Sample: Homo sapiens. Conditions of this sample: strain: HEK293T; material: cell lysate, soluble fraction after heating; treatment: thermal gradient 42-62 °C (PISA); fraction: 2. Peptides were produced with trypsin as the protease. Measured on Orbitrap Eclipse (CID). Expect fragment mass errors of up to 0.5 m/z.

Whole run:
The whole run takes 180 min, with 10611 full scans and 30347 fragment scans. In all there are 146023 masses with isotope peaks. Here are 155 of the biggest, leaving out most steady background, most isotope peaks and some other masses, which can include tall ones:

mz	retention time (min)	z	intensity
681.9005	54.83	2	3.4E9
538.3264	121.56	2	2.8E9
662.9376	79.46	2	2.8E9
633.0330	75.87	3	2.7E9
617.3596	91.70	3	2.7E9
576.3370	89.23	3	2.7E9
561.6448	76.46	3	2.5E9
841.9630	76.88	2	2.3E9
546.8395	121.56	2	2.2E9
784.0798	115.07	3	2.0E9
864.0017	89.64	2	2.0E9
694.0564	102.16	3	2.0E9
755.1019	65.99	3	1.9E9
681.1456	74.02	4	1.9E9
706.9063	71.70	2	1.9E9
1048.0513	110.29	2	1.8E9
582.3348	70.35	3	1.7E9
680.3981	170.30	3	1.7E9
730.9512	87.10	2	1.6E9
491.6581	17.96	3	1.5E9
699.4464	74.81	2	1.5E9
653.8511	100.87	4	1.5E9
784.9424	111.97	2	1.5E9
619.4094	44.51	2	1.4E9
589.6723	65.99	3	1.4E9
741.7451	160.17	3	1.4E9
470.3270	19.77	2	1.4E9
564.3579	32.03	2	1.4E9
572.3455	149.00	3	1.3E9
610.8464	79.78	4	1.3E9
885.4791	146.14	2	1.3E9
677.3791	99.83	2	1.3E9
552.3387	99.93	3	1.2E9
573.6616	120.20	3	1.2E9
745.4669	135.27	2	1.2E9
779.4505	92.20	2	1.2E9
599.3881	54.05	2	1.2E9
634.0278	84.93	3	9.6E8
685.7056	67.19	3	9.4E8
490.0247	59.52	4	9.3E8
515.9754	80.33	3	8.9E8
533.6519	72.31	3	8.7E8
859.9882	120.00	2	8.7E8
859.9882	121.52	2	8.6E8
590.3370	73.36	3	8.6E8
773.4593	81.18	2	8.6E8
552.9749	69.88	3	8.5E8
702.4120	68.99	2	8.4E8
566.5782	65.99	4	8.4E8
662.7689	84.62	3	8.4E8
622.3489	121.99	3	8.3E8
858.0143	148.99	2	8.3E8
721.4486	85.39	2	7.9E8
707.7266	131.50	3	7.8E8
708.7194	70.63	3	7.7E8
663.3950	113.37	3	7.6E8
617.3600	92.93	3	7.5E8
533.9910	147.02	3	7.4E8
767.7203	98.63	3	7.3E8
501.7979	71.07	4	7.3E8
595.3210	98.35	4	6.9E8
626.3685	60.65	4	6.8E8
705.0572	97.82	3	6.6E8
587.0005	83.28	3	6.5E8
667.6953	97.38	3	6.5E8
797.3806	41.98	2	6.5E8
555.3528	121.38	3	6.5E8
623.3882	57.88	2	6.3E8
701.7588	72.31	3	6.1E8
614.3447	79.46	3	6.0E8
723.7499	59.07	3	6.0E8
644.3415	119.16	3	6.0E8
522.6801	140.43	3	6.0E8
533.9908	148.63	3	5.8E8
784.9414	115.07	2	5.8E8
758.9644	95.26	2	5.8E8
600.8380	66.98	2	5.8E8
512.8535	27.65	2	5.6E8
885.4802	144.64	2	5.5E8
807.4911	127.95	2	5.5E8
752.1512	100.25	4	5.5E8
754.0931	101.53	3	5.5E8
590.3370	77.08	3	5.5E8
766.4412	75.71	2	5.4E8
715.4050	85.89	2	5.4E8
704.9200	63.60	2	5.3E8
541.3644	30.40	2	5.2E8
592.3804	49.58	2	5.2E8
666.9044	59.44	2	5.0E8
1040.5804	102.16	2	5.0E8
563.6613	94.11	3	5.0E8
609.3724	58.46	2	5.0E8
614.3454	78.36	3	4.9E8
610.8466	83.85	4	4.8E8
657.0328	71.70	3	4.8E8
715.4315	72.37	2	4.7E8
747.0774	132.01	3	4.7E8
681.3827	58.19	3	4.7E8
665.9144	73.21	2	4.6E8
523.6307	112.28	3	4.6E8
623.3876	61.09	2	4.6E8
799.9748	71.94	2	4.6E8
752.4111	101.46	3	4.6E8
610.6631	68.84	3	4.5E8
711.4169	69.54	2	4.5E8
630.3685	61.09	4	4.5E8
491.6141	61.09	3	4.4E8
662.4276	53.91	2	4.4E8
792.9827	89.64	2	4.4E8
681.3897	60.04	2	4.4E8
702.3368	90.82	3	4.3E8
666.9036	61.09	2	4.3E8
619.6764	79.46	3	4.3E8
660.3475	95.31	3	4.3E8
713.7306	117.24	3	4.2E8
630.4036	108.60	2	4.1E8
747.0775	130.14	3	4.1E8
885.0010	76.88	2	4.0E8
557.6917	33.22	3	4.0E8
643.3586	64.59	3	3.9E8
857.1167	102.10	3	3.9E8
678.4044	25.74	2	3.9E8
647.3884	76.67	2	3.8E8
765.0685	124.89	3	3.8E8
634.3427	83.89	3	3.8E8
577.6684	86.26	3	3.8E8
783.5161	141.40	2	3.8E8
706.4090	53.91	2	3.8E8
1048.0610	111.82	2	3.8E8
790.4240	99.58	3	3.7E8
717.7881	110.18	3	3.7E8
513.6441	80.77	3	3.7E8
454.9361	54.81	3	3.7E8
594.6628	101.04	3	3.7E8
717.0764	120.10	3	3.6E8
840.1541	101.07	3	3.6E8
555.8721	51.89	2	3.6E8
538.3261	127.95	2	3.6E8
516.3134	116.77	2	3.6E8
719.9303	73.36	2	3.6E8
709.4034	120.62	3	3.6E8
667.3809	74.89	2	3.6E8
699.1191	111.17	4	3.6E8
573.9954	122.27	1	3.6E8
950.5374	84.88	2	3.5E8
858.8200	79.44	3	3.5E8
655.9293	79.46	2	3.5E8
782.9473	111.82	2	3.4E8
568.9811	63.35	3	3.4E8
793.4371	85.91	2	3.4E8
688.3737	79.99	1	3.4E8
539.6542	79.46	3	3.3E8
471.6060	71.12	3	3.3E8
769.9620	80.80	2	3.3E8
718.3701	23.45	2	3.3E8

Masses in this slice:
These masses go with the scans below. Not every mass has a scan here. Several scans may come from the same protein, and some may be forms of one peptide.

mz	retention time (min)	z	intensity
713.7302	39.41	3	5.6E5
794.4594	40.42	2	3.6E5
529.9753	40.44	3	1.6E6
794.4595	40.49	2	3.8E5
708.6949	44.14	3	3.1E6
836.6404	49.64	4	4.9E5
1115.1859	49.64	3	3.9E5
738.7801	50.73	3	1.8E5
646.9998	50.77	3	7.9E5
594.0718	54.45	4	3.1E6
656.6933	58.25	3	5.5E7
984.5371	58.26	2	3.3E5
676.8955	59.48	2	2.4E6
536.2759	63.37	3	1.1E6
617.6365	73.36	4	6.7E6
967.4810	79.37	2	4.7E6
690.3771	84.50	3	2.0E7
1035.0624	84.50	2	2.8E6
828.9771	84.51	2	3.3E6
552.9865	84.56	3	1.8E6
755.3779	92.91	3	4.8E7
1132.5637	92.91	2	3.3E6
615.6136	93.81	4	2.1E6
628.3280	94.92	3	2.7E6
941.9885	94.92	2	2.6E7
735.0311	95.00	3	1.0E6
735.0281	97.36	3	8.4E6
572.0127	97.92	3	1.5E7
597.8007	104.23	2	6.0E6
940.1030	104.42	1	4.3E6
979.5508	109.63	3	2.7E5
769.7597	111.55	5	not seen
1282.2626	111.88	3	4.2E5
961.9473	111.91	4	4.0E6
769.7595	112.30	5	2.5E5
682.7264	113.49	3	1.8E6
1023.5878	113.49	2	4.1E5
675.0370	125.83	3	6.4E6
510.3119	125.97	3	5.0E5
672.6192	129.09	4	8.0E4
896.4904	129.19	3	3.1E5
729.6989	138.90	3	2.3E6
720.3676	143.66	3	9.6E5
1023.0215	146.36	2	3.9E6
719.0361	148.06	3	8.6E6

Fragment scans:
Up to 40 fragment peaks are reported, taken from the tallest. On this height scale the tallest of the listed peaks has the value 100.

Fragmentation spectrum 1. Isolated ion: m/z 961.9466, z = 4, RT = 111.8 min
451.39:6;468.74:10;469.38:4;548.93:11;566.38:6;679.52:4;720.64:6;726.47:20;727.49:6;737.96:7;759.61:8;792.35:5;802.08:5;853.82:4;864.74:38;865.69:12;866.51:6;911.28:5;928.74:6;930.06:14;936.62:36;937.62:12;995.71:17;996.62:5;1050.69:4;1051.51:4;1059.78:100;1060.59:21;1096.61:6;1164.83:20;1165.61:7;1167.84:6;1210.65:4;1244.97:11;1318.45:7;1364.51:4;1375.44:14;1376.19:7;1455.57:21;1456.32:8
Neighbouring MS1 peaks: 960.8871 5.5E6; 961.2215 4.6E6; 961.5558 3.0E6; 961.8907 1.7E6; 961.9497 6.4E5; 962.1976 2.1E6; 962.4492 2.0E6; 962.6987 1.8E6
What it could be:
  (tmtpro)-ADDIC(cam)DHTLEQQQMQPLC(cam)FNC(cam)PIC(cam)DK(tmtpro): almost certain
Source protein: Isoform 4 of Calcium-binding and coiled-coil domain-containing protein 2 (CALCOCO2, Q13137-4) (or a close relative)
Assignments:
y1+	451.39
y5++	468.74
y6++	548.93
y2+	566.38
y8++	679.52
y3+	726.47
y3+ isotope	727.49
b10++	737.96
y9++	759.61
b11++	802.08
y11++	864.74
y12++	928.74
b13++	930.06
y5+	936.62
y5+ isotope	937.62
b14++	995.71
b15-H2O++	1050.69
b15++	1059.78
y6+	1096.61
b17++	1164.83
y7+	1210.65
b18++	1244.97
b19++	1318.45
b20++	1375.44
b21++	1455.57

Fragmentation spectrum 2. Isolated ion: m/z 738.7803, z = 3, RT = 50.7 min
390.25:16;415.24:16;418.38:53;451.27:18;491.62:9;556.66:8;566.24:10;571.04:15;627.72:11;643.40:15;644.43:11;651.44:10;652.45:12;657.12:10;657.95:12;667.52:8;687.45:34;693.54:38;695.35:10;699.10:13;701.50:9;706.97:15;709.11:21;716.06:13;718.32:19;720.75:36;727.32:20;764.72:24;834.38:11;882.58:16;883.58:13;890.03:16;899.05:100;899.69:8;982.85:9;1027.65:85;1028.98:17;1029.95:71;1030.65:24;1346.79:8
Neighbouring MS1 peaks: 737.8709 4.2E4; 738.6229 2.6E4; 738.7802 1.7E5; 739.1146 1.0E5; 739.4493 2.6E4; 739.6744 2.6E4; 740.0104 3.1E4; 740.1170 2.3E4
What it could be:
  (tmtpro)-LPGDAAASSSAVK(tmtpro)K(tmtpro): almost certain
Source protein: RNA polymerase I-specific transcription initiation factor RRN3 (RRN3, Q9NYV6)
Assignments:
a1+	390.25
b1+	418.38
y1+	451.27
y5++	571.04
y7++	657.95
b4+	687.45
y8++	693.54
y10++	764.72
b13++ or b7-H2O+	882.58
y13-H2O++	890.03
y13++	899.05
y3+	982.85

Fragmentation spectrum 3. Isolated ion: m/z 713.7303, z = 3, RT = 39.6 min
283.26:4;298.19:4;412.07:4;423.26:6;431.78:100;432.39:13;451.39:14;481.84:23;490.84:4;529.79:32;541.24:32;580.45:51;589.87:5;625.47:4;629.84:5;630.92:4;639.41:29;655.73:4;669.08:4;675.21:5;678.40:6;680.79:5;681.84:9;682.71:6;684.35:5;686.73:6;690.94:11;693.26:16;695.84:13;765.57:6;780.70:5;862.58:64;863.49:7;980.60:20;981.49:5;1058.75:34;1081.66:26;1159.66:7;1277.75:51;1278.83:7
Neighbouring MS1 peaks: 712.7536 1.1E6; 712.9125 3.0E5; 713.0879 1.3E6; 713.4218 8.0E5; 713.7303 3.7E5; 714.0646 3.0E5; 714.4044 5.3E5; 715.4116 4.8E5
What it could be:
  (tmtpro)-ADTTSTVTPVPGQEK(tmtpro): almost certain
Source protein: Histone-lysine N-methyltransferase EHMT1 (EHMT1, Q9H9B1)
Assignments:
y5++	431.78
y1+	451.39
b7++	490.84
y7++	529.79
b8++	541.24
y2+	580.45
b9++	589.87
b10++	639.41
b4+	693.26
y5+	862.58
b7+	980.60
b7+ isotope	981.49
y7+	1058.75
b8+	1081.66
y8+	1159.66
b10+	1277.75
b10+ isotope	1278.83

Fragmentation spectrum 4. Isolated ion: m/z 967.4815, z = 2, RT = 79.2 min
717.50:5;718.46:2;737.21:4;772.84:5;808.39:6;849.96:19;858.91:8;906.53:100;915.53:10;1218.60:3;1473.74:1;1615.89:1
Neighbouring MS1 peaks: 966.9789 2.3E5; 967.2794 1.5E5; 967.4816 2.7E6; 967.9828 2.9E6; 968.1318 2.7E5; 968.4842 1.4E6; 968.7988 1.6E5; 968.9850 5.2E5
What it could be:
  (tmtpro)-TDPVPEEGEDVAATIS: about even
Source protein: Tumor protein D52 (TPD52, P55327), if the peptide is right
Assignments:
b4+	717.50
b4+ isotope	718.46
a6+	915.53

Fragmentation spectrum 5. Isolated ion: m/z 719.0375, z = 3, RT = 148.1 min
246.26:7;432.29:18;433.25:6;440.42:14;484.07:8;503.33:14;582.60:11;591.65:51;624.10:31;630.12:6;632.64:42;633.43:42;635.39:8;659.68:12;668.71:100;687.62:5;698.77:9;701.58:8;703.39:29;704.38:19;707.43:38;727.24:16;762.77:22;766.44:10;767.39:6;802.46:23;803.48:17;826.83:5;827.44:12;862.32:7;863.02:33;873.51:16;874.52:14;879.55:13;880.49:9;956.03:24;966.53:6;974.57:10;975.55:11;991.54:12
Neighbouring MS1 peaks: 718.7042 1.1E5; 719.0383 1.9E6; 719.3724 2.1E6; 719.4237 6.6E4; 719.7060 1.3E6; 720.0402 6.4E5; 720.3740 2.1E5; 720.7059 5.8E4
What it could be:
  (tmtpro)-AVC(cam)MLSNTTAVAEAWAR: almost certain
Source protein: Tubulin alpha-1C chain (TUBA1C, Q9BQE3)
Assignments:
y2+	246.26
y3+	432.29
y3+ isotope	433.25
b5++	440.42
y4+	503.33
b8-H2O++	582.60
b8++	591.65
b3+	635.39
b10-H2O++	668.71
y6+	703.39
b11++	727.24
b12++	762.77
b4+	766.44
b4+ isotope	767.39
y7+	802.46
b13++	826.83
y8+	873.51
b5+	879.55
b5+ isotope	880.49
b6+	966.53
y9+	974.57

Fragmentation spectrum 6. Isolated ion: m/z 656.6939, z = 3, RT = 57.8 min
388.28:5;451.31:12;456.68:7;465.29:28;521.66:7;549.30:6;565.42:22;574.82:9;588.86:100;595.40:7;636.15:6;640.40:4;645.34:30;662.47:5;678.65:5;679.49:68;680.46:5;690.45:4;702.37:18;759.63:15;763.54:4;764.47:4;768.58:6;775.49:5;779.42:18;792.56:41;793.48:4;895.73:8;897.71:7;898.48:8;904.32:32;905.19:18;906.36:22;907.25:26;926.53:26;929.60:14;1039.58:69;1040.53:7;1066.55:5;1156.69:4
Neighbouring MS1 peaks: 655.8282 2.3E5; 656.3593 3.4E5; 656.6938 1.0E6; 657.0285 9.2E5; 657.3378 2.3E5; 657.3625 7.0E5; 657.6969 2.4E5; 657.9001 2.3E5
What it could be:
  (tmtpro)-SEEEFIHINNK(tmtpro): almost certain
Source protein: Lysine--tRNA ligase (KARS1, Q15046)
Assignments:
y1+	451.31
y5++	465.29
y2+	565.42
b7++	588.86
y7++	595.40
b8++	645.34
y3-NH3+	662.47
y3+	679.49
y3+ isotope	680.46
b9++	702.37
b10++	759.63
y4-NH3+	775.49
b4+	779.42
y4+	792.56
y4+ isotope	793.48
b5+	926.53
y5+	929.60
b6+	1039.58
b6+ isotope	1040.53

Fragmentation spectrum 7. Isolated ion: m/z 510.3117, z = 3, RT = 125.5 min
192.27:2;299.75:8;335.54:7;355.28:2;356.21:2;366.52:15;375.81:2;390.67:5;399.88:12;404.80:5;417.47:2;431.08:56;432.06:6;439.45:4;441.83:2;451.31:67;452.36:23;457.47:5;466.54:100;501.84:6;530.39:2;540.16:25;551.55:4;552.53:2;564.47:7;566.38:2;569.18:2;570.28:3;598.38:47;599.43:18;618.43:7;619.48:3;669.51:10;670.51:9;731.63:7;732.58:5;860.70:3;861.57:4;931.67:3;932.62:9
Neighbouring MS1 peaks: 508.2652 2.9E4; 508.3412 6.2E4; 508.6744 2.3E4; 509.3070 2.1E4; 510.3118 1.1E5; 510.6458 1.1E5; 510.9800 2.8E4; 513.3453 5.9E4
What it could be:
  (tmtpro)-AELLEAFK(tmtpro): almost certain
Source protein: BLOC-2 complex member HPS3 (HPS3, Q969F9)
Assignments:
y2++	299.75
b4++	366.52
y4++	399.88
b5++	431.08
y1+	451.31
y1+ isotope	452.36
b6-H2O++	457.47
b6++	466.54
b7++	540.16
y2+	598.38
y2+ isotope	599.43
b3+	618.43
b3+ isotope	619.48
y3+	669.51
b4+	731.63
b6+	931.67

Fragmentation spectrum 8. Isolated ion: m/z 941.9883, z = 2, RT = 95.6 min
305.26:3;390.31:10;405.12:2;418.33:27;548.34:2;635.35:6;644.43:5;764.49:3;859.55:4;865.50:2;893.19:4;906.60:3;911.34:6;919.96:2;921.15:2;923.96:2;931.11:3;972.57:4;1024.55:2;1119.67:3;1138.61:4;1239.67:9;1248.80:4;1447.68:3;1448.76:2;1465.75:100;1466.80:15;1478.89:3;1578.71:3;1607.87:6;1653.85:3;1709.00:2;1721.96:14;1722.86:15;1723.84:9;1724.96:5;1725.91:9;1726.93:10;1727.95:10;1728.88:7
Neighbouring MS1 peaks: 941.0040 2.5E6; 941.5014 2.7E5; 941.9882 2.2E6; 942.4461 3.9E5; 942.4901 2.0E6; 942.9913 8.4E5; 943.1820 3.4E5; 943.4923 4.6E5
What it could be:
  (tmtpro)-LPETNLFETEETR: almost certain
Source protein: Lysine--tRNA ligase (KARS1, Q15046)
Assignments:
a1+	390.31
y3+	405.12
b1+	418.33
y5+	635.35
b3+	644.43
y6+	764.49
b5+	859.55
y7+	911.34
b6+	972.57
y8+	1024.55
b7+	1119.67
y9+	1138.61
y10+	1239.67
b8+	1248.80
y12-H2O+	1447.68
y12+	1465.75
y12+ isotope	1466.80
b10+	1478.89
b11+	1607.87
b12+	1709.00

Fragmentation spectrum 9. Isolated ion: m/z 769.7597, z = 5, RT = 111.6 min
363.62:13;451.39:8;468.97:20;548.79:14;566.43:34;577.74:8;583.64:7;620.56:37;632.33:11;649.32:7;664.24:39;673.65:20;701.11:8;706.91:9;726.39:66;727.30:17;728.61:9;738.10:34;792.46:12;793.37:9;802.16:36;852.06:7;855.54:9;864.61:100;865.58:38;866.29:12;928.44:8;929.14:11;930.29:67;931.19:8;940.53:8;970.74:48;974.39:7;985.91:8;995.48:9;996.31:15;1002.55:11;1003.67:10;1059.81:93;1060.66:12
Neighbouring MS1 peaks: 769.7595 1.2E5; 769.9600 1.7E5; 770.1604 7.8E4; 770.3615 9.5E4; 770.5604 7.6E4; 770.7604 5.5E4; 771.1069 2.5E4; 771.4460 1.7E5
Same neutral mass as scan 1, in a different charge state and at about the same time. The peaks in common include that scan's b15++, y1+, y2+, y3+, y5++, y6++, y11++ and y12++.
What it could be:
  (tmtpro)-ADDIC(cam)DHTLEQQQMQPLC(cam)FNC(cam)PIC(cam)DK(tmtpro): highly likely
Source protein: Isoform 4 of Calcium-binding and coiled-coil domain-containing protein 2 (CALCOCO2, Q13137-4) (or a close relative)
Assignments:
y3++	363.62
y1+	451.39
y5++	468.97
y6++	548.79
y2+	566.43
b9++	673.65
y3+	726.39
y3+ isotope	727.30
b10++	738.10
b11++	802.16
y11++	864.61
b12++	866.29
y12++	928.44
b13++	930.29
b14++	995.48
b15++	1059.81

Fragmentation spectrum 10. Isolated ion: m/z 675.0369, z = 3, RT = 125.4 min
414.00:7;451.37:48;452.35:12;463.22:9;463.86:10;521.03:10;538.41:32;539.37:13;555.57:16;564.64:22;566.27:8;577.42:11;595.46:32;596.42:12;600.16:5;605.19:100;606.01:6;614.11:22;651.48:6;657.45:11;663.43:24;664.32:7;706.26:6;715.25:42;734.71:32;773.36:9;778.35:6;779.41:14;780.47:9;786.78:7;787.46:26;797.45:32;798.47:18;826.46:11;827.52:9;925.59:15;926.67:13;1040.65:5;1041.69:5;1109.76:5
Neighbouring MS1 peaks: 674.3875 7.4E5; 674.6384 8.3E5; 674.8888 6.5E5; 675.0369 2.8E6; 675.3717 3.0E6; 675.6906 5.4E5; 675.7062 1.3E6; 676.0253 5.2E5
What it could be:
  (tmtpro)-GFGIFVDSVDSGSK(tmtpro): almost certain
Source protein: Rap guanine nucleotide exchange factor 2 (RAPGEF2, Q9Y4G8)
Assignments:
y1+	451.37
y1+ isotope	452.35
b7++	521.03
y2+	538.41
y2+ isotope	539.37
b8-H2O++	555.57
b8++	564.64
b3+	566.27
y3-H2O+	577.42
y3+	595.46
y3+ isotope	596.42
b9-H2O++	605.19
b9++	614.11
a4+	651.48
b11++	715.25
b12-H2O++	734.71
y5-H2O+	779.41
y5+	797.45
y5+ isotope	798.47
b5+	826.46
b6+	925.59
b7+	1040.65

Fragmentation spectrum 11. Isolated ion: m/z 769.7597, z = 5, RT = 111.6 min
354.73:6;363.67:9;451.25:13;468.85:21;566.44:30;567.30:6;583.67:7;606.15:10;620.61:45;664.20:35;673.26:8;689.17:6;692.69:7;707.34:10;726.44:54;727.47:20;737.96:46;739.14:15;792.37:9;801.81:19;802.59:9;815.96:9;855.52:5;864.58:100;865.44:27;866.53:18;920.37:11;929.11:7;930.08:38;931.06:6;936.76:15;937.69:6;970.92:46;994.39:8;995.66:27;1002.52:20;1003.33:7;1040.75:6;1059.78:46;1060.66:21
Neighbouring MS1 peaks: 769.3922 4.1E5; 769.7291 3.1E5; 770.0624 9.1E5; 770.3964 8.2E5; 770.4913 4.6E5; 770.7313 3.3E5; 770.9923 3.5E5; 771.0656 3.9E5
The same precursor as scan 9 and at about the same time. Shared peaks include that scan's b14++, b15++, y1+, y2+, y3+, y3++, y5++ and y11++.
What it could be:
  (tmtpro)-ADDIC(cam)DHTLEQQQMQPLC(cam)FNC(cam)PIC(cam)DK(tmtpro): almost certain
Source protein: Isoform 4 of Calcium-binding and coiled-coil domain-containing protein 2 (CALCOCO2, Q13137-4) (or a close relative)
Assignments:
y3++	363.67
y1+	451.25
y5++	468.85
y2+	566.44
y2+ isotope	567.30
y7++ or b3+	606.15
b9++	673.26
y3+	726.44
y3+ isotope	727.47
b10++	737.96
b11++	801.81
y10++	815.96
y11++	864.58
b13++	930.08
y5+	936.76
y5+ isotope	937.69
b14++	995.66
b15++	1059.78

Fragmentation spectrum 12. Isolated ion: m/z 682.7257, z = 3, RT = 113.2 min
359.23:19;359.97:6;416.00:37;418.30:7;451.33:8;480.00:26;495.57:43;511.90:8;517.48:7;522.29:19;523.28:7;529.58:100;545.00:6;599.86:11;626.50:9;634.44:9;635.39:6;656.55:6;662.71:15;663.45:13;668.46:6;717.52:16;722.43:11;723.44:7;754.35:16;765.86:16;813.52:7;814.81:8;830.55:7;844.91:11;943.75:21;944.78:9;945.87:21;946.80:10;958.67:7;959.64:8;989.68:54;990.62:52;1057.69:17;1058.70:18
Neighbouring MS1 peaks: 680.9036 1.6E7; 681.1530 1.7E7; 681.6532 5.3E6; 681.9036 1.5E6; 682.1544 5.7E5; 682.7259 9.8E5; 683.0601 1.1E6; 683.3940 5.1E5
What it could be:
  (tmtpro)-INQGLQVPAVSLYPSR: almost certain
Source protein: Rap guanine nucleotide exchange factor 2 (RAPGEF2, Q9Y4G8)
Assignments:
y3+	359.23
b5++	416.00
b1+	418.30
b6++	480.00
y9++	495.57
y4+	522.29
y4+ isotope	523.28
b7++	529.58
y10++	545.00
y11-H2O++	599.86
y12-H2O++	656.55
b4+	717.52
y6+	722.43
y6+ isotope	723.44
b5-NH3+	813.52
b5+	830.55
b13++	844.91
b6+	958.67
y9+	989.68
b7+	1057.69

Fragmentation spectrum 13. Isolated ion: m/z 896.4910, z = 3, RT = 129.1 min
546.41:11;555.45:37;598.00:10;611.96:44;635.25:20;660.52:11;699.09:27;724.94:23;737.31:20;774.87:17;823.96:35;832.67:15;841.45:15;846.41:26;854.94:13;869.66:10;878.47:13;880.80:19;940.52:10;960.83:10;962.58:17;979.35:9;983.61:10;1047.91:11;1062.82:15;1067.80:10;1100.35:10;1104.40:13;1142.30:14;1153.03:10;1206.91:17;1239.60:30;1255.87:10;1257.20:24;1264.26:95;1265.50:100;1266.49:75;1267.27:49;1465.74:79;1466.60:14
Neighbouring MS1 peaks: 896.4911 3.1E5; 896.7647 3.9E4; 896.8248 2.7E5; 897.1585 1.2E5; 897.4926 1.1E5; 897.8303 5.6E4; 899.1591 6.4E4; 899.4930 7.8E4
Relative to scan 8, this peptide measures about 804.49 Da heavier. Shared peaks include scan 8's y5+, y10+ and y12+.
What it could be:
  (tmtpro)-ALGMK(tmtpro)LPETNLFETEETR: almost certain
Source protein: Lysine--tRNA ligase (KARS1, Q15046)
Assignments:
b3+	546.41
b5++	555.45
b6++	611.96
y5+	635.25
b7++	660.52
b10-H2O++ or b10-NH3++	823.96
b10++	832.67
b12++	962.58
y16++	1100.35
b15++	1142.30
b16++	1206.91
y10+	1239.60
b17++	1257.20
y12+	1465.74
y12+ isotope	1466.60

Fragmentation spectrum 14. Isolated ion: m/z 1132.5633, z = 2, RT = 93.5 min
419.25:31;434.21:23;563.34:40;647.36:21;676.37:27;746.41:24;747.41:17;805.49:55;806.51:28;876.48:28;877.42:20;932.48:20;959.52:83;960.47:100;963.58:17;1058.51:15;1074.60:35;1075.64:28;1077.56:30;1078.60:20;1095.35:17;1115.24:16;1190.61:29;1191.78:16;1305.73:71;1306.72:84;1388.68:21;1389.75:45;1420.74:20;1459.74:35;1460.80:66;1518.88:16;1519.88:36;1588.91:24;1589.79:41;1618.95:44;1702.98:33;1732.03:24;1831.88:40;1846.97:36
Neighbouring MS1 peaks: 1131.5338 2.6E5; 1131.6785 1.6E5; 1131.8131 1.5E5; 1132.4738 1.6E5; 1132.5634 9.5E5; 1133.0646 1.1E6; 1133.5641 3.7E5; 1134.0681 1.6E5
What it could be:
  (tmtpro)-EEIEASNIDNVVLDEDR: almost certain
Source protein: Transcription elongation factor SPT5 (SUPT5H, O00267)
Assignments:
y3+	419.25
b1+	434.21
b2+	563.34
y5+	647.36
b3+	676.37
y6+	746.41
b4+	805.49
b4+ isotope	806.51
b5+	876.48
y8+	959.52
b6+	963.58
y9+	1074.60
y9+ isotope	1075.64
b7+	1077.56
b7+ isotope	1078.60
b8+	1190.61
b8+ isotope	1191.78
b9+	1305.73
y12+	1388.68
y13+	1459.74
b11+	1518.88
y14+	1588.91

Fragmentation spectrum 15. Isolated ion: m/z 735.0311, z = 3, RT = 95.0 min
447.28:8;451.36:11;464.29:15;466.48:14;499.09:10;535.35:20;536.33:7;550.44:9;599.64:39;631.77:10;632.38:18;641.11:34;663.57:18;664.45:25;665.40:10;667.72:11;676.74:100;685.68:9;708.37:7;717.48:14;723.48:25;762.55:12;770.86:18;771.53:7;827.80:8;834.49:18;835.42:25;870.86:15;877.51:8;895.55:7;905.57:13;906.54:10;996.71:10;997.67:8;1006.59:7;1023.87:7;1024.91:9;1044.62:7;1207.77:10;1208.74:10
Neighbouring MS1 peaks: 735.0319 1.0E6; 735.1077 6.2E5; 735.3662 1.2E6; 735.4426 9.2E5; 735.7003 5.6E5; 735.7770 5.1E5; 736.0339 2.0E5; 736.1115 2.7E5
What it could be:
  (tmtpro)-AVC(cam)M(ox)LSNTTAVAEAW(diox)AR: about even
Source protein: Tubulin alpha-1C chain (TUBA1C, Q9BQE3), if the peptide is right
Assignments:
y3-NH3+	447.28
y3+	464.29
y4+	535.35
y4+ isotope	536.33
b8++	599.64
b9-H2O++	641.11
y5+	664.45
y5+ isotope	665.40
b10-H2O++	676.74
b10++	685.68
y6-H2O+	717.48
b12++	770.86
y7+	834.49
b14++	870.86
b5-H2O+	877.51
b5+	895.55
y8+	905.57
y9+	1006.59

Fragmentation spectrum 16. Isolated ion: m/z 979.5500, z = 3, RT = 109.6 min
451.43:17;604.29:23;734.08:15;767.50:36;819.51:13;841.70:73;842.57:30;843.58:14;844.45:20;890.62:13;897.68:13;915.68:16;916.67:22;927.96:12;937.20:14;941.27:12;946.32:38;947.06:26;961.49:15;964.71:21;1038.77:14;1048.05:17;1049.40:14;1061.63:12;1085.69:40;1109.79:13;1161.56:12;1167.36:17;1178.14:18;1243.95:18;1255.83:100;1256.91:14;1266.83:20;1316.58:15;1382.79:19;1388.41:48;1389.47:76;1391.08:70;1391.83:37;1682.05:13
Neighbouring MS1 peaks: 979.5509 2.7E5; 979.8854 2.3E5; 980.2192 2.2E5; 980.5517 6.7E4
What it could be: no peptide assigned

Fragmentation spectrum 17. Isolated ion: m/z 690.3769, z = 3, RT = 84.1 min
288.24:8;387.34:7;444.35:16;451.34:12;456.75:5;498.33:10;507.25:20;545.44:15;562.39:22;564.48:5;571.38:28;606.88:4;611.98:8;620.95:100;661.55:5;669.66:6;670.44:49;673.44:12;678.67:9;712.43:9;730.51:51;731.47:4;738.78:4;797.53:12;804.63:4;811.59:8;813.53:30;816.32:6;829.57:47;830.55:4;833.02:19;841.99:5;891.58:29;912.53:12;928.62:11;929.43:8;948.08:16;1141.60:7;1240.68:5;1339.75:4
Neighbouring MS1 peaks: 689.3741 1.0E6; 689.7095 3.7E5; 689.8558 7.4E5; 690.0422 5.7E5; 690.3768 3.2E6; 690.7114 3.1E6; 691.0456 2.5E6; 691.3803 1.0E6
What it could be:
  (tmtpro)-DTYLDTQVVGQTGVIR: almost certain
Source protein: Transcription elongation factor SPT5 (SUPT5H, O00267)
Assignments:
y2+	288.24
y3+	387.34
y4+	444.35
b6++	507.25
y5+	545.44
b8-H2O++	611.98
b8++	620.95
b9-H2O++	661.55
b9++	670.44
y6+	673.44
y7-H2O+	712.43
y7+	730.51
y7+ isotope	731.47
b4+	797.53
b12-H2O++	804.63
y8-H2O+	811.59
b12++	813.53
y8+	829.57
y8+ isotope	830.55
b13-H2O++	833.02
b13++	841.99
b14++	891.58
b5+	912.53
y9+	928.62
y9+ isotope	929.43
b15++	948.08
b7+	1141.60
b8+	1240.68
b9+	1339.75

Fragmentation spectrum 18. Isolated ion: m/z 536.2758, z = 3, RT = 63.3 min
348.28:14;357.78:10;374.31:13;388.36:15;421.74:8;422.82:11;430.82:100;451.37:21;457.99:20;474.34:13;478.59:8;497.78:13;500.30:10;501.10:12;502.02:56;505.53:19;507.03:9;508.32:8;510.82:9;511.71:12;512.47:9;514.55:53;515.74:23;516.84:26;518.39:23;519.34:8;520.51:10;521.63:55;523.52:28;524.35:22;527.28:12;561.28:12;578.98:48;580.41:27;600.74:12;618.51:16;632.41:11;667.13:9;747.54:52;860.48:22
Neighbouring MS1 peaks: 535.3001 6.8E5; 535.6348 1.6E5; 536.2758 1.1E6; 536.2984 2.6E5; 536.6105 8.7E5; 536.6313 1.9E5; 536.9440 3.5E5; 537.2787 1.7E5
What it could be:
  (tmtpro)-QTDNPEGSWIR: more likely than not
Source protein: 2-acylglycerol O-acyltransferase 1 (MOGAT1, Q96PD6), if the peptide is right
Assignments:
y6++	374.31
y7++	422.82
b5++	430.82
y3+	474.34
y4+	561.28
y10-H2O++	578.98
y5+	618.51
b3-NH3+	632.41
y6+	747.54
b5+	860.48

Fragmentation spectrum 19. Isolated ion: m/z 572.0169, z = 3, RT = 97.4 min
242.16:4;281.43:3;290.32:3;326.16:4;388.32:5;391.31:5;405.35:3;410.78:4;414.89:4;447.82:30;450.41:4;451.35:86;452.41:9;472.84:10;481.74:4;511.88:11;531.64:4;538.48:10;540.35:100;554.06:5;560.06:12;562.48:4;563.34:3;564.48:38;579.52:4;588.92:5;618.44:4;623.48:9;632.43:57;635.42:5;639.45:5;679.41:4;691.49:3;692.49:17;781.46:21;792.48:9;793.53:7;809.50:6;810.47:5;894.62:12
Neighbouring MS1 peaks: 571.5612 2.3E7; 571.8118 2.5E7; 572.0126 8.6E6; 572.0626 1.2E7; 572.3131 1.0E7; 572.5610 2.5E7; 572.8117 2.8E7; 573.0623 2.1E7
What it could be:
  (tmtpro)-AEIYLQGALK(tmtpro): almost certain
Source protein: Trafficking protein particle complex subunit 10 (TRAPPC10, P48553)
Assignments:
y5++	410.78
b5++	447.82
y1+	451.35
y1+ isotope	452.41
b6++	511.88
b7++	540.35
y2+	564.48
b9-H2O++	623.48
b9++	632.43
y3+	635.42
y4+	692.49
b4+	781.46
b5+	894.62

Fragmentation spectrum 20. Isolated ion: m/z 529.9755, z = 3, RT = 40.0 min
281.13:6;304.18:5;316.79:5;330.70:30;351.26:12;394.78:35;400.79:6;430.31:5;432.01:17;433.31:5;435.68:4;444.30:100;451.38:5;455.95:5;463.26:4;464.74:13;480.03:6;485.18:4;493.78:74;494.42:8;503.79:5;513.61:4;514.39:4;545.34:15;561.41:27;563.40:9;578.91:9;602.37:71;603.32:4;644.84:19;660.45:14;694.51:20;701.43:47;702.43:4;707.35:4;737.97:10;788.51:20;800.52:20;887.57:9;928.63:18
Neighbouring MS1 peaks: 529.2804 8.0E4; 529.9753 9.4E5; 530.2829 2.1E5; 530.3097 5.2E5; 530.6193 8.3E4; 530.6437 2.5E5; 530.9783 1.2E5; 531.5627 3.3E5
What it could be:
  (tmtpro)-QQVQVVGLQER: almost certain
Source protein: Kinesin-like protein KIF2A (KIF2A, O00139)
Assignments:
y2+	304.18
b3++	330.70
y6++	351.26
b4++	394.78
y7++	400.79
b1+	433.31
b5++	444.30
y8-H2O++	455.95
y8++	464.74
b6++	493.78
y9++	514.39
y4+	545.34
b2+	561.41
y5+	602.37
y5+ isotope	603.32
b3+	660.45
y6+	701.43
y6+ isotope	702.43
b10++	707.35
b4+	788.51
y7+	800.52
b5+	887.57
y8+	928.63

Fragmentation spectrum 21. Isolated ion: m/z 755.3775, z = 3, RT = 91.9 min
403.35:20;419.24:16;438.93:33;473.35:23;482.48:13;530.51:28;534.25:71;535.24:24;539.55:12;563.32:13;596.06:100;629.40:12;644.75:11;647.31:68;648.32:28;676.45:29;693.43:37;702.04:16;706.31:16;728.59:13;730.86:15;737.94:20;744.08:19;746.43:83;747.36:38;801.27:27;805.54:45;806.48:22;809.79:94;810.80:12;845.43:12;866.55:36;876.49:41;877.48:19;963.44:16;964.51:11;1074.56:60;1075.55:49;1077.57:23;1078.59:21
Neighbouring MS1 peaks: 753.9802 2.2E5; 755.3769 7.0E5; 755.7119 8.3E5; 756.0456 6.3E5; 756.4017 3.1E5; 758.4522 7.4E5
Same neutral mass as scan 14, at another charge, but 2 min earlier. The peaks in common include that scan's b4+, b5+, b6+, b7+, y3+, y5+, y6+ and y9+.
What it could be:
  (tmtpro)-EEIEASNIDNVVLDEDR: almost certain
Source protein: Transcription elongation factor SPT5 (SUPT5H, O00267)
Assignments:
y3+	419.24
b5++	438.93
b6++	482.48
y4+	534.25
y4+ isotope	535.24
b2+	563.32
b8++	596.06
y5-H2O+	629.40
y5+	647.31
y5+ isotope	648.32
b3+	676.45
y6+	746.43
y6+ isotope	747.36
b4+	805.54
b4+ isotope	806.48
b12++	809.79
y7+	845.43
b5+	876.49
b5+ isotope	877.48
b6+	963.44
b6+ isotope	964.51
y9+	1074.56
y9+ isotope	1075.55
b7+	1077.57

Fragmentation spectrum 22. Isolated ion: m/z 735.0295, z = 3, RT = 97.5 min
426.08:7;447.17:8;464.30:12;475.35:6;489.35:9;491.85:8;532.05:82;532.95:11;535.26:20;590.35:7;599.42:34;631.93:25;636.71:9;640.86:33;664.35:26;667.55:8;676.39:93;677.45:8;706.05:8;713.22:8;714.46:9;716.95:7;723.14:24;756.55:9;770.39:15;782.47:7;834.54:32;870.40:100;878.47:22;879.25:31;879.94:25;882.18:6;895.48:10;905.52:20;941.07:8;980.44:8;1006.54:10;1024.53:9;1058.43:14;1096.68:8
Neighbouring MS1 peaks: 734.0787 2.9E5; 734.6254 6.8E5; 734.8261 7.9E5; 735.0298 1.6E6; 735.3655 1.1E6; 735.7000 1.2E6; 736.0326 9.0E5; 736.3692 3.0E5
What it could be:
  (tmtpro)-AVC(cam)M(ox)LSNTTAVAEAW(diox)AR: highly likely
Source protein: Tubulin alpha-1C chain (TUBA1C, Q9BQE3)
Assignments:
y3+	464.30
b2+	475.35
b6++	491.85
y4+	535.26
b8-H2O++	590.35
b8++	599.42
b9-H2O++	640.86
y5+	664.35
b10-H2O++	676.39
b12++	770.39
b4+	782.47
y7+	834.54
b14++	870.40
b5+	895.48
y8+	905.52
y9+	1006.54
b7+	1096.68

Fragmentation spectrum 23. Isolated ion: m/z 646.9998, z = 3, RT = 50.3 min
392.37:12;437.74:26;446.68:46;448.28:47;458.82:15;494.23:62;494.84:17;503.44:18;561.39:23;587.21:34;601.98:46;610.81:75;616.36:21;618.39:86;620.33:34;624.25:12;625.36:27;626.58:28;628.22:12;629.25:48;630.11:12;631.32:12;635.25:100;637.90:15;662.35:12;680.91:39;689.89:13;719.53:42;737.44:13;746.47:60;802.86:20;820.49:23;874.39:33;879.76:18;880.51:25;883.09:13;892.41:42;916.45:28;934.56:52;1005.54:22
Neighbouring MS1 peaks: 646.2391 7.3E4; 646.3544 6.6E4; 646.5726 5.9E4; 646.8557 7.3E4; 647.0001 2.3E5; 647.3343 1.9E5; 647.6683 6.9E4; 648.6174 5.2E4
What it could be:
  (tmtpro)-SPSDNSLNTTGIIC(cam)R: almost certain
Source protein: Trafficking protein particle complex subunit 10 (TRAPPC10, P48553)
Assignments:
b1+	392.37
y3+	448.28
y8-H2O++	458.82
b7++	503.44
y4+	561.39
b9-H2O++	601.98
b9++	610.81
y5+	618.39
b11-H2O++	680.91
b11++	689.89
y6+	719.53
b12-H2O++	737.44
b12++	746.47
b13++	802.86
y7+	820.49
b14++	883.09
b6+	892.41
y8+	934.56
b7+	1005.54

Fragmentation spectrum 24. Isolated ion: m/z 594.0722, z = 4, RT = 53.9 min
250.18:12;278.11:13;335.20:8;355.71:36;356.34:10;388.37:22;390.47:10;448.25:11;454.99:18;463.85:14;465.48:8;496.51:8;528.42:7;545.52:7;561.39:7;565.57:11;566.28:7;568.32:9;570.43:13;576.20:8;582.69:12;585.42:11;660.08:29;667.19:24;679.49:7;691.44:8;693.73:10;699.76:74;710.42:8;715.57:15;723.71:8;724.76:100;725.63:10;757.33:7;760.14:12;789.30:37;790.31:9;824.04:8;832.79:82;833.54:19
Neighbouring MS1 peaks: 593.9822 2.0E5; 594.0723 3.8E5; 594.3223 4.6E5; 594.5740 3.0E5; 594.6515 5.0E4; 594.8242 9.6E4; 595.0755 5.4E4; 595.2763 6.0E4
What it could be:
  NYK(tmtpro)SEEEFIHINNK(tmtpro): almost certain
Source protein: Lysine--tRNA ligase (KARS1, Q15046)
Assignments:
a2+	250.18
b2+	278.11
b3++	355.71
b5++	463.85
y5++	465.48
b6++	528.42
y8++	660.08
y3+	679.49
y12+++	699.76
b3+	710.42
y9-H2O++	715.57
y9++	724.76
y10++	789.30
y11++	832.79

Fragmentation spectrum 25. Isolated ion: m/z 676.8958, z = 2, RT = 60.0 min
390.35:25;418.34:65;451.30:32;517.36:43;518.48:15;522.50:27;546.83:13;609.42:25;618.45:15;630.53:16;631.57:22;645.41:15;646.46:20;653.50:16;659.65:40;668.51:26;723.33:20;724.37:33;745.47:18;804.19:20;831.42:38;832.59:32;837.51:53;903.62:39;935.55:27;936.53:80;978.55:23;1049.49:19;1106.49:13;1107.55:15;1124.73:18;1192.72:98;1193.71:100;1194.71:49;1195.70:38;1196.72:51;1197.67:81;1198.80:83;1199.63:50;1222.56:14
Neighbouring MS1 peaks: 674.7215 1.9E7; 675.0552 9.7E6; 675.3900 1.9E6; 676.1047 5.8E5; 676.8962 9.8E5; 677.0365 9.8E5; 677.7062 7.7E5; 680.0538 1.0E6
What it could be:
  (tmtpro)-LVISNPYSR: highly likely
Source protein: DDB1- and CUL4-associated factor 6 (DCAF6, Q58WW2)
Assignments:
a1+	390.35
b1+	418.34
b2+	517.36
b2+ isotope	518.48
b3+	630.53
y6+	723.33
b5+	831.42
y8+	935.55

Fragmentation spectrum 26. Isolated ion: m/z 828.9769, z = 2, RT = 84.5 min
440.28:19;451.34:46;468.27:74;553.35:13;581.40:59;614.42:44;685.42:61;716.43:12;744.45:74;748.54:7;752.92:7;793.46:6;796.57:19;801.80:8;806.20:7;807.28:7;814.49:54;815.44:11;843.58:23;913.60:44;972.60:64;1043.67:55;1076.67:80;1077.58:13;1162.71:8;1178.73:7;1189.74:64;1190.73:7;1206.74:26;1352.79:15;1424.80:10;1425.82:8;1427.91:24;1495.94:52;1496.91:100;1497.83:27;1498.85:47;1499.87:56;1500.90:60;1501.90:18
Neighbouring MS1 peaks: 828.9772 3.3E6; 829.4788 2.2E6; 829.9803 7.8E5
What it could be:
  (tmtpro)-YIYVEAYK(tmtpro): almost certain
Source protein: Transcription elongation factor SPT5 (SUPT5H, O00267)
Assignments:
a1+	440.28
y1+	451.34
b1+	468.27
a2+	553.35
b2+	581.40
y2+	614.42
y3+	685.42
a3+	716.43
b3+	744.45
y4-H2O+	796.57
y4+	814.49
y4+ isotope	815.44
b4+	843.58
y5+	913.60
b5+	972.60
b6+	1043.67
y6+	1076.67
y6+ isotope	1077.58
a7+	1178.73
y7+	1189.74
y7+ isotope	1190.73
b7+	1206.74

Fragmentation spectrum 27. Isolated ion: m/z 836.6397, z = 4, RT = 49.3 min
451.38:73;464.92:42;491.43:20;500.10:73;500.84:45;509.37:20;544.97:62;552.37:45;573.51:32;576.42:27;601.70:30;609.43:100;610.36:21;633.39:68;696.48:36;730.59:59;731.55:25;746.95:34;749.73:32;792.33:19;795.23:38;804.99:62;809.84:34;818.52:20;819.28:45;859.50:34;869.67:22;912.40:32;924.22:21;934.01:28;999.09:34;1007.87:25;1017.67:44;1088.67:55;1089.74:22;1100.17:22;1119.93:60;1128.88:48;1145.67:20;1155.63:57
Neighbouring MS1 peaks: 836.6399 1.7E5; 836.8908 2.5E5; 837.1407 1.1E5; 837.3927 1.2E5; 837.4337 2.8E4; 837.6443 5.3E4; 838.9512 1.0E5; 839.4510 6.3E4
What it could be:
  (tmtpro)-AEAGPESAAGGQEEEEGEDEEELSGTK(tmtpro): almost certain
Source protein: Zinc finger CCCH-type with G patch domain-containing protein (ZGPAT, Q8N5A5)
Assignments:
y1+	451.38
b8++	509.37
y2+	552.37
b3+	576.42
y3+	609.43
y3+ isotope	610.36
b4+	633.39
y4+	696.48
b13++	730.59
b14++	795.23
b6+ or b15++	859.50
y13-H2O++	869.67
b16++	924.22
y14-H2O++	934.01
y15++ or b18-H2O++	1007.87
b8+	1017.67
b9+	1088.67
b9+ isotope	1089.74
y17++	1100.17
y18++	1128.88
b10+	1145.67

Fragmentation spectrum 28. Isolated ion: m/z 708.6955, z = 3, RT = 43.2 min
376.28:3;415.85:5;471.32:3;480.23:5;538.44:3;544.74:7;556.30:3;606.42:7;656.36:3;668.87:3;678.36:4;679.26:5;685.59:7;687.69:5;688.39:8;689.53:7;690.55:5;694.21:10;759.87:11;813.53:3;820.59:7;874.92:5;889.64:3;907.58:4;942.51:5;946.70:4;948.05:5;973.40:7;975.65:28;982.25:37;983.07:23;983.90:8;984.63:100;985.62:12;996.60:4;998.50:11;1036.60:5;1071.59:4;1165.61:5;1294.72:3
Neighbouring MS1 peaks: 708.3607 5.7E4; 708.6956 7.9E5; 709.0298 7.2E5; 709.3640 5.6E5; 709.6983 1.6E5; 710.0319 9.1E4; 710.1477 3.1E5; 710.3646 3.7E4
What it could be:
  (tmtpro)-ATETLSEEEQEELRR: almost certain
Source protein: Tumor protein D52 (TPD52, P55327)
Assignments:
b1+	376.28
y6++	415.85
y7++	480.23
y8++	544.74
y4-NH3+	556.30
b3+	606.42
y12++	759.87
y6-NH3+	813.53
b5+	820.59
y14++	874.92
b6-H2O+	889.64
b6+	907.58
y7-NH3+	942.51
b14++	975.65
b7+	1036.60
y8-NH3+	1071.59
b8+	1165.61
b9+	1294.72

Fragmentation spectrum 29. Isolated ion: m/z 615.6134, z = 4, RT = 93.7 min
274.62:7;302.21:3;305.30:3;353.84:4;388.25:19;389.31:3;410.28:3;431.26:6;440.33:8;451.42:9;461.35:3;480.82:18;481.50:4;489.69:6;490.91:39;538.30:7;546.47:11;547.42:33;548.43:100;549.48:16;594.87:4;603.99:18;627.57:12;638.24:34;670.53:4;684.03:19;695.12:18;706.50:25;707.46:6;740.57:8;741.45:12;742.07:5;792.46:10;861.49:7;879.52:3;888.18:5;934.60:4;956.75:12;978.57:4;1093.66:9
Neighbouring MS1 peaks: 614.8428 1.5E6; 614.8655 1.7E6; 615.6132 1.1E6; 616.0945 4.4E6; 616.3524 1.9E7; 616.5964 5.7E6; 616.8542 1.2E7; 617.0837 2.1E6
What it could be:
  (tmtpro)-SLDTASVDLC(cam)IK(tmtpro)PK(tmtpro): almost certain
Source protein: Trimethyllysine dioxygenase, mitochondrial (TMLHE, Q9NVH6)
Assignments:
b6++	440.33
y1+	451.42
b7-H2O++	480.82
y3++	490.91
b8-H2O++	538.30
b8++	547.42
y2+	548.43
y2+ isotope	549.48
b9-H2O++	594.87
b9++	603.99
y5++	627.57
b10++ or y6++	684.03
b11++	740.57
y7++	741.45
b5+	792.46
b6+	879.52
b12++	956.75
b7+	978.57
b8+	1093.66

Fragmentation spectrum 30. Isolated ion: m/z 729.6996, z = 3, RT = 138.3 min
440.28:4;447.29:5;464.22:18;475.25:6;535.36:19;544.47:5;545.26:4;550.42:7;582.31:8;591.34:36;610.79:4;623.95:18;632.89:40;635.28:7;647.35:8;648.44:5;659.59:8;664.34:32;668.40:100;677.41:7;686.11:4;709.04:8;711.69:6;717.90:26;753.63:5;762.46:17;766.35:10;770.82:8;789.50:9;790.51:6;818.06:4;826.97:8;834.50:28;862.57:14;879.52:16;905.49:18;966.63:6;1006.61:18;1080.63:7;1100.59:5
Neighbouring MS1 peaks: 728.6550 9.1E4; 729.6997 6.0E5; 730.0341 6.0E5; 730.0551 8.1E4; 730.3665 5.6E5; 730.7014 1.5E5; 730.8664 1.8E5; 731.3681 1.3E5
Relative to scan 22, the neutral mass is about 15.99 Da lighter. Shared peaks include scan 22's b2+, y3+, y4+, y5+, y7+, y8+ and y9+. Shifted by that mass, divided by the ion's charge: that scan's b4+ to 766.35, b5+ to 879.52, b7+ to 1080.63, b8++ to 591.34, b12++ to 762.46.
What it could be:
  (tmtpro)-AVC(cam)MLSNTTAVAEAW(diox)AR: highly likely
Source protein: Tubulin alpha-1C chain (TUBA1C, Q9BQE3)
Assignments:
y3+	464.22
b2+	475.25
y4+	535.36
b8-H2O++	582.31
b8++	591.34
b9-H2O++	632.89
b3+	635.28
y5-NH3+	647.35
y5+	664.34
b10-H2O++	668.40
b10++	677.41
y13++	711.69
b11-H2O++	717.90
b12-H2O++	753.63
b12++	762.46
b4+	766.35
b13-H2O++	818.06
b13++	826.97
y7+	834.50
b14++	862.57
b5+	879.52
y8+	905.49
b6+	966.63
y9+	1006.61
b7+	1080.63

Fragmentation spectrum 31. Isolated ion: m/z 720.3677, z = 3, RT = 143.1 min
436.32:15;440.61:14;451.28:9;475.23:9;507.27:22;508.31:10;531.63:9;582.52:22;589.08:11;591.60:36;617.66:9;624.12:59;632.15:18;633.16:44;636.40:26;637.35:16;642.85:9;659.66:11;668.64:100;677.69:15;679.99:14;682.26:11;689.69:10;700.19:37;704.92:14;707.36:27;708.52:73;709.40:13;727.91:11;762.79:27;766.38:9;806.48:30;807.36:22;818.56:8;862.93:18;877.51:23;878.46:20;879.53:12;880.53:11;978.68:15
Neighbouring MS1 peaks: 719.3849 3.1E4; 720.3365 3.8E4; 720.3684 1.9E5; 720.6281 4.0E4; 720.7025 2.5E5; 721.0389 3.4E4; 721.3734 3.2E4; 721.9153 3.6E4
Relative to scan 5, the neutral mass is about 3.99 Da heavier. Recurring here: scan 5's b4+ and b8++. Moved by the same mass: scan 5's y3+ to 436.32, y4+ to 507.27, y6+ to 707.36, y7+ to 806.48, y8+ to 877.51.
What it could be:
  (tmtpro)-AVC(cam)MLSNTTAVAEAW(kyn)AR: highly likely
Source protein: Tubulin alpha-1C chain (TUBA1C, Q9BQE3)
Assignments:
y3+	436.32
y4+	507.27
y4+ isotope	508.31
b8-H2O++	582.52
b8++	591.60
b9-H2O++	633.16
y5+	636.40
b10-H2O++	668.64
b10++	677.69
y6+	707.36
b12++ or y14++	762.79
b4+	766.38
y7+	806.48
y8+	877.51
y9+	978.68

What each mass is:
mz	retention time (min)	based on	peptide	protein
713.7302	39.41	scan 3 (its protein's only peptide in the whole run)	(tmtpro)-ADTTSTVTPVPGQEK(tmtpro)	EHMT1 (rests on one peptide)
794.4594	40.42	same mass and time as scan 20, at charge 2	(tmtpro)-QQVQVVGLQER	KIF2A
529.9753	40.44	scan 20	(tmtpro)-QQVQVVGLQER	KIF2A
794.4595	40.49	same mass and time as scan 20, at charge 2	(tmtpro)-QQVQVVGLQER	KIF2A
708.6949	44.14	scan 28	(tmtpro)-ATETLSEEEQEELRR	TPD52
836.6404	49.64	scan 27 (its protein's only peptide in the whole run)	(tmtpro)-AEAGPESAAGGQEEEEGEDEEELSGTK(tmtpro)	ZGPAT (rests on one peptide)
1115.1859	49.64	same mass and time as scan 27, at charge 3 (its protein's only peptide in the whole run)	(tmtpro)-AEAGPESAAGGQEEEEGEDEEELSGTK(tmtpro)	ZGPAT (rests on one peptide)
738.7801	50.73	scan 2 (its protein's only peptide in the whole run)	(tmtpro)-LPGDAAASSSAVK(tmtpro)K(tmtpro)	RRN3 (rests on one peptide)
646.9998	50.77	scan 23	(tmtpro)-SPSDNSLNTTGIIC(cam)R	TRAPPC10
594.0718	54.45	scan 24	NYK(tmtpro)SEEEFIHINNK(tmtpro)	KARS1
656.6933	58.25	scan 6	(tmtpro)-SEEEFIHINNK(tmtpro)	KARS1
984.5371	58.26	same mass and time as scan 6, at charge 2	(tmtpro)-SEEEFIHINNK(tmtpro)	KARS1
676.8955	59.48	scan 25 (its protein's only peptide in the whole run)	(tmtpro)-LVISNPYSR	DCAF6 (rests on one peptide)
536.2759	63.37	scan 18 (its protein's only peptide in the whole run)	(tmtpro)-QTDNPEGSWIR (uncertain)	MOGAT1, if the peptide is right (rests on one peptide)
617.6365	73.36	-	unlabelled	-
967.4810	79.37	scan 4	(tmtpro)-TDPVPEEGEDVAATIS (uncertain)	TPD52, if the peptide is right
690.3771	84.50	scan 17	(tmtpro)-DTYLDTQVVGQTGVIR	SUPT5H
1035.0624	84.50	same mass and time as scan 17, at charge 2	(tmtpro)-DTYLDTQVVGQTGVIR	SUPT5H
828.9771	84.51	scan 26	(tmtpro)-YIYVEAYK(tmtpro)	SUPT5H
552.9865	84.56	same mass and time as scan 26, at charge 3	(tmtpro)-YIYVEAYK(tmtpro)	SUPT5H
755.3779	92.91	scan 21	(tmtpro)-EEIEASNIDNVVLDEDR	SUPT5H
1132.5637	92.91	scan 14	(tmtpro)-EEIEASNIDNVVLDEDR	SUPT5H
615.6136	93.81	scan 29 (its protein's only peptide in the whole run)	(tmtpro)-SLDTASVDLC(cam)IK(tmtpro)PK(tmtpro)	TMLHE (rests on one peptide)
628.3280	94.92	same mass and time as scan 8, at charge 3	(tmtpro)-LPETNLFETEETR	KARS1
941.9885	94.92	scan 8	(tmtpro)-LPETNLFETEETR	KARS1
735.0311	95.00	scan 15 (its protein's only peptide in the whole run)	(tmtpro)-AVC(cam)M(ox)LSNTTAVAEAW(diox)AR (only a guess)	TUBA1C, if the peptide is right (rests on one peptide)
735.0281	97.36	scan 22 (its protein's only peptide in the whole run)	(tmtpro)-AVC(cam)M(ox)LSNTTAVAEAW(diox)AR	TUBA1C (rests on one peptide)
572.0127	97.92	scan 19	(tmtpro)-AEIYLQGALK(tmtpro)	TRAPPC10
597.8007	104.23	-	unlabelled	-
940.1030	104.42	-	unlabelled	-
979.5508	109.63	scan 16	unlabelled	-
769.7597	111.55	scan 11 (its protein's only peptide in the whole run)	(tmtpro)-ADDIC(cam)DHTLEQQQMQPLC(cam)FNC(cam)PIC(cam)DK(tmtpro)	CALCOCO2 (or a close relative) (rests on one peptide)
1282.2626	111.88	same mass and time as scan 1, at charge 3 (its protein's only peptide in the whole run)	(tmtpro)-ADDIC(cam)DHTLEQQQMQPLC(cam)FNC(cam)PIC(cam)DK(tmtpro)	CALCOCO2 (or a close relative) (rests on one peptide)
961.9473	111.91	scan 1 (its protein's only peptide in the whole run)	(tmtpro)-ADDIC(cam)DHTLEQQQMQPLC(cam)FNC(cam)PIC(cam)DK(tmtpro)	CALCOCO2 (or a close relative) (rests on one peptide)
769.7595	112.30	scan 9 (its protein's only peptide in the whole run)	(tmtpro)-ADDIC(cam)DHTLEQQQMQPLC(cam)FNC(cam)PIC(cam)DK(tmtpro)	CALCOCO2 (or a close relative) (rests on one peptide)
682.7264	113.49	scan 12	(tmtpro)-INQGLQVPAVSLYPSR	RAPGEF2
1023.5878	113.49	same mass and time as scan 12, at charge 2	(tmtpro)-INQGLQVPAVSLYPSR	RAPGEF2
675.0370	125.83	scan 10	(tmtpro)-GFGIFVDSVDSGSK(tmtpro)	RAPGEF2
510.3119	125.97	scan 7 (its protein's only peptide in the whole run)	(tmtpro)-AELLEAFK(tmtpro)	HPS3 (rests on one peptide)
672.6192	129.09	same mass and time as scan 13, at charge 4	(tmtpro)-ALGMK(tmtpro)LPETNLFETEETR	KARS1
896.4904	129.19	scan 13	(tmtpro)-ALGMK(tmtpro)LPETNLFETEETR	KARS1
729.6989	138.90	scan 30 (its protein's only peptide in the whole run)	(tmtpro)-AVC(cam)MLSNTTAVAEAW(diox)AR	TUBA1C (rests on one peptide)
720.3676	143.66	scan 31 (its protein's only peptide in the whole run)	(tmtpro)-AVC(cam)MLSNTTAVAEAW(kyn)AR	TUBA1C (rests on one peptide)
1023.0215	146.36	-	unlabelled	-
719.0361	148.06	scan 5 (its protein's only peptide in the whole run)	(tmtpro)-AVC(cam)MLSNTTAVAEAWAR	TUBA1C (rests on one peptide)

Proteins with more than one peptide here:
- Scans 6, 8, 13 and 24: 4 peptides of Lysine--tRNA ligase (KARS1, Q15046). These scans cover residues 162-175 and 403-420 of its 597 residues.
- Scans 10 and 12: 2 peptides of Rap guanine nucleotide exchange factor 2 (RAPGEF2, Q9Y4G8). These scans cover residues 408-421 and 1050-1065 of its 1499 residues.
- Scans 14, 17, 21 and 26: 3 peptides of Transcription elongation factor SPT5 (SUPT5H, O00267). These scans cover residues 103-119, 224-231 and 990-1005 of its 1087 residues.
- Scans 19 and 23: 2 peptides of Trafficking protein particle complex subunit 10 (TRAPPC10, P48553). These scans cover residues 498-507 and 683-697 of its 1259 residues.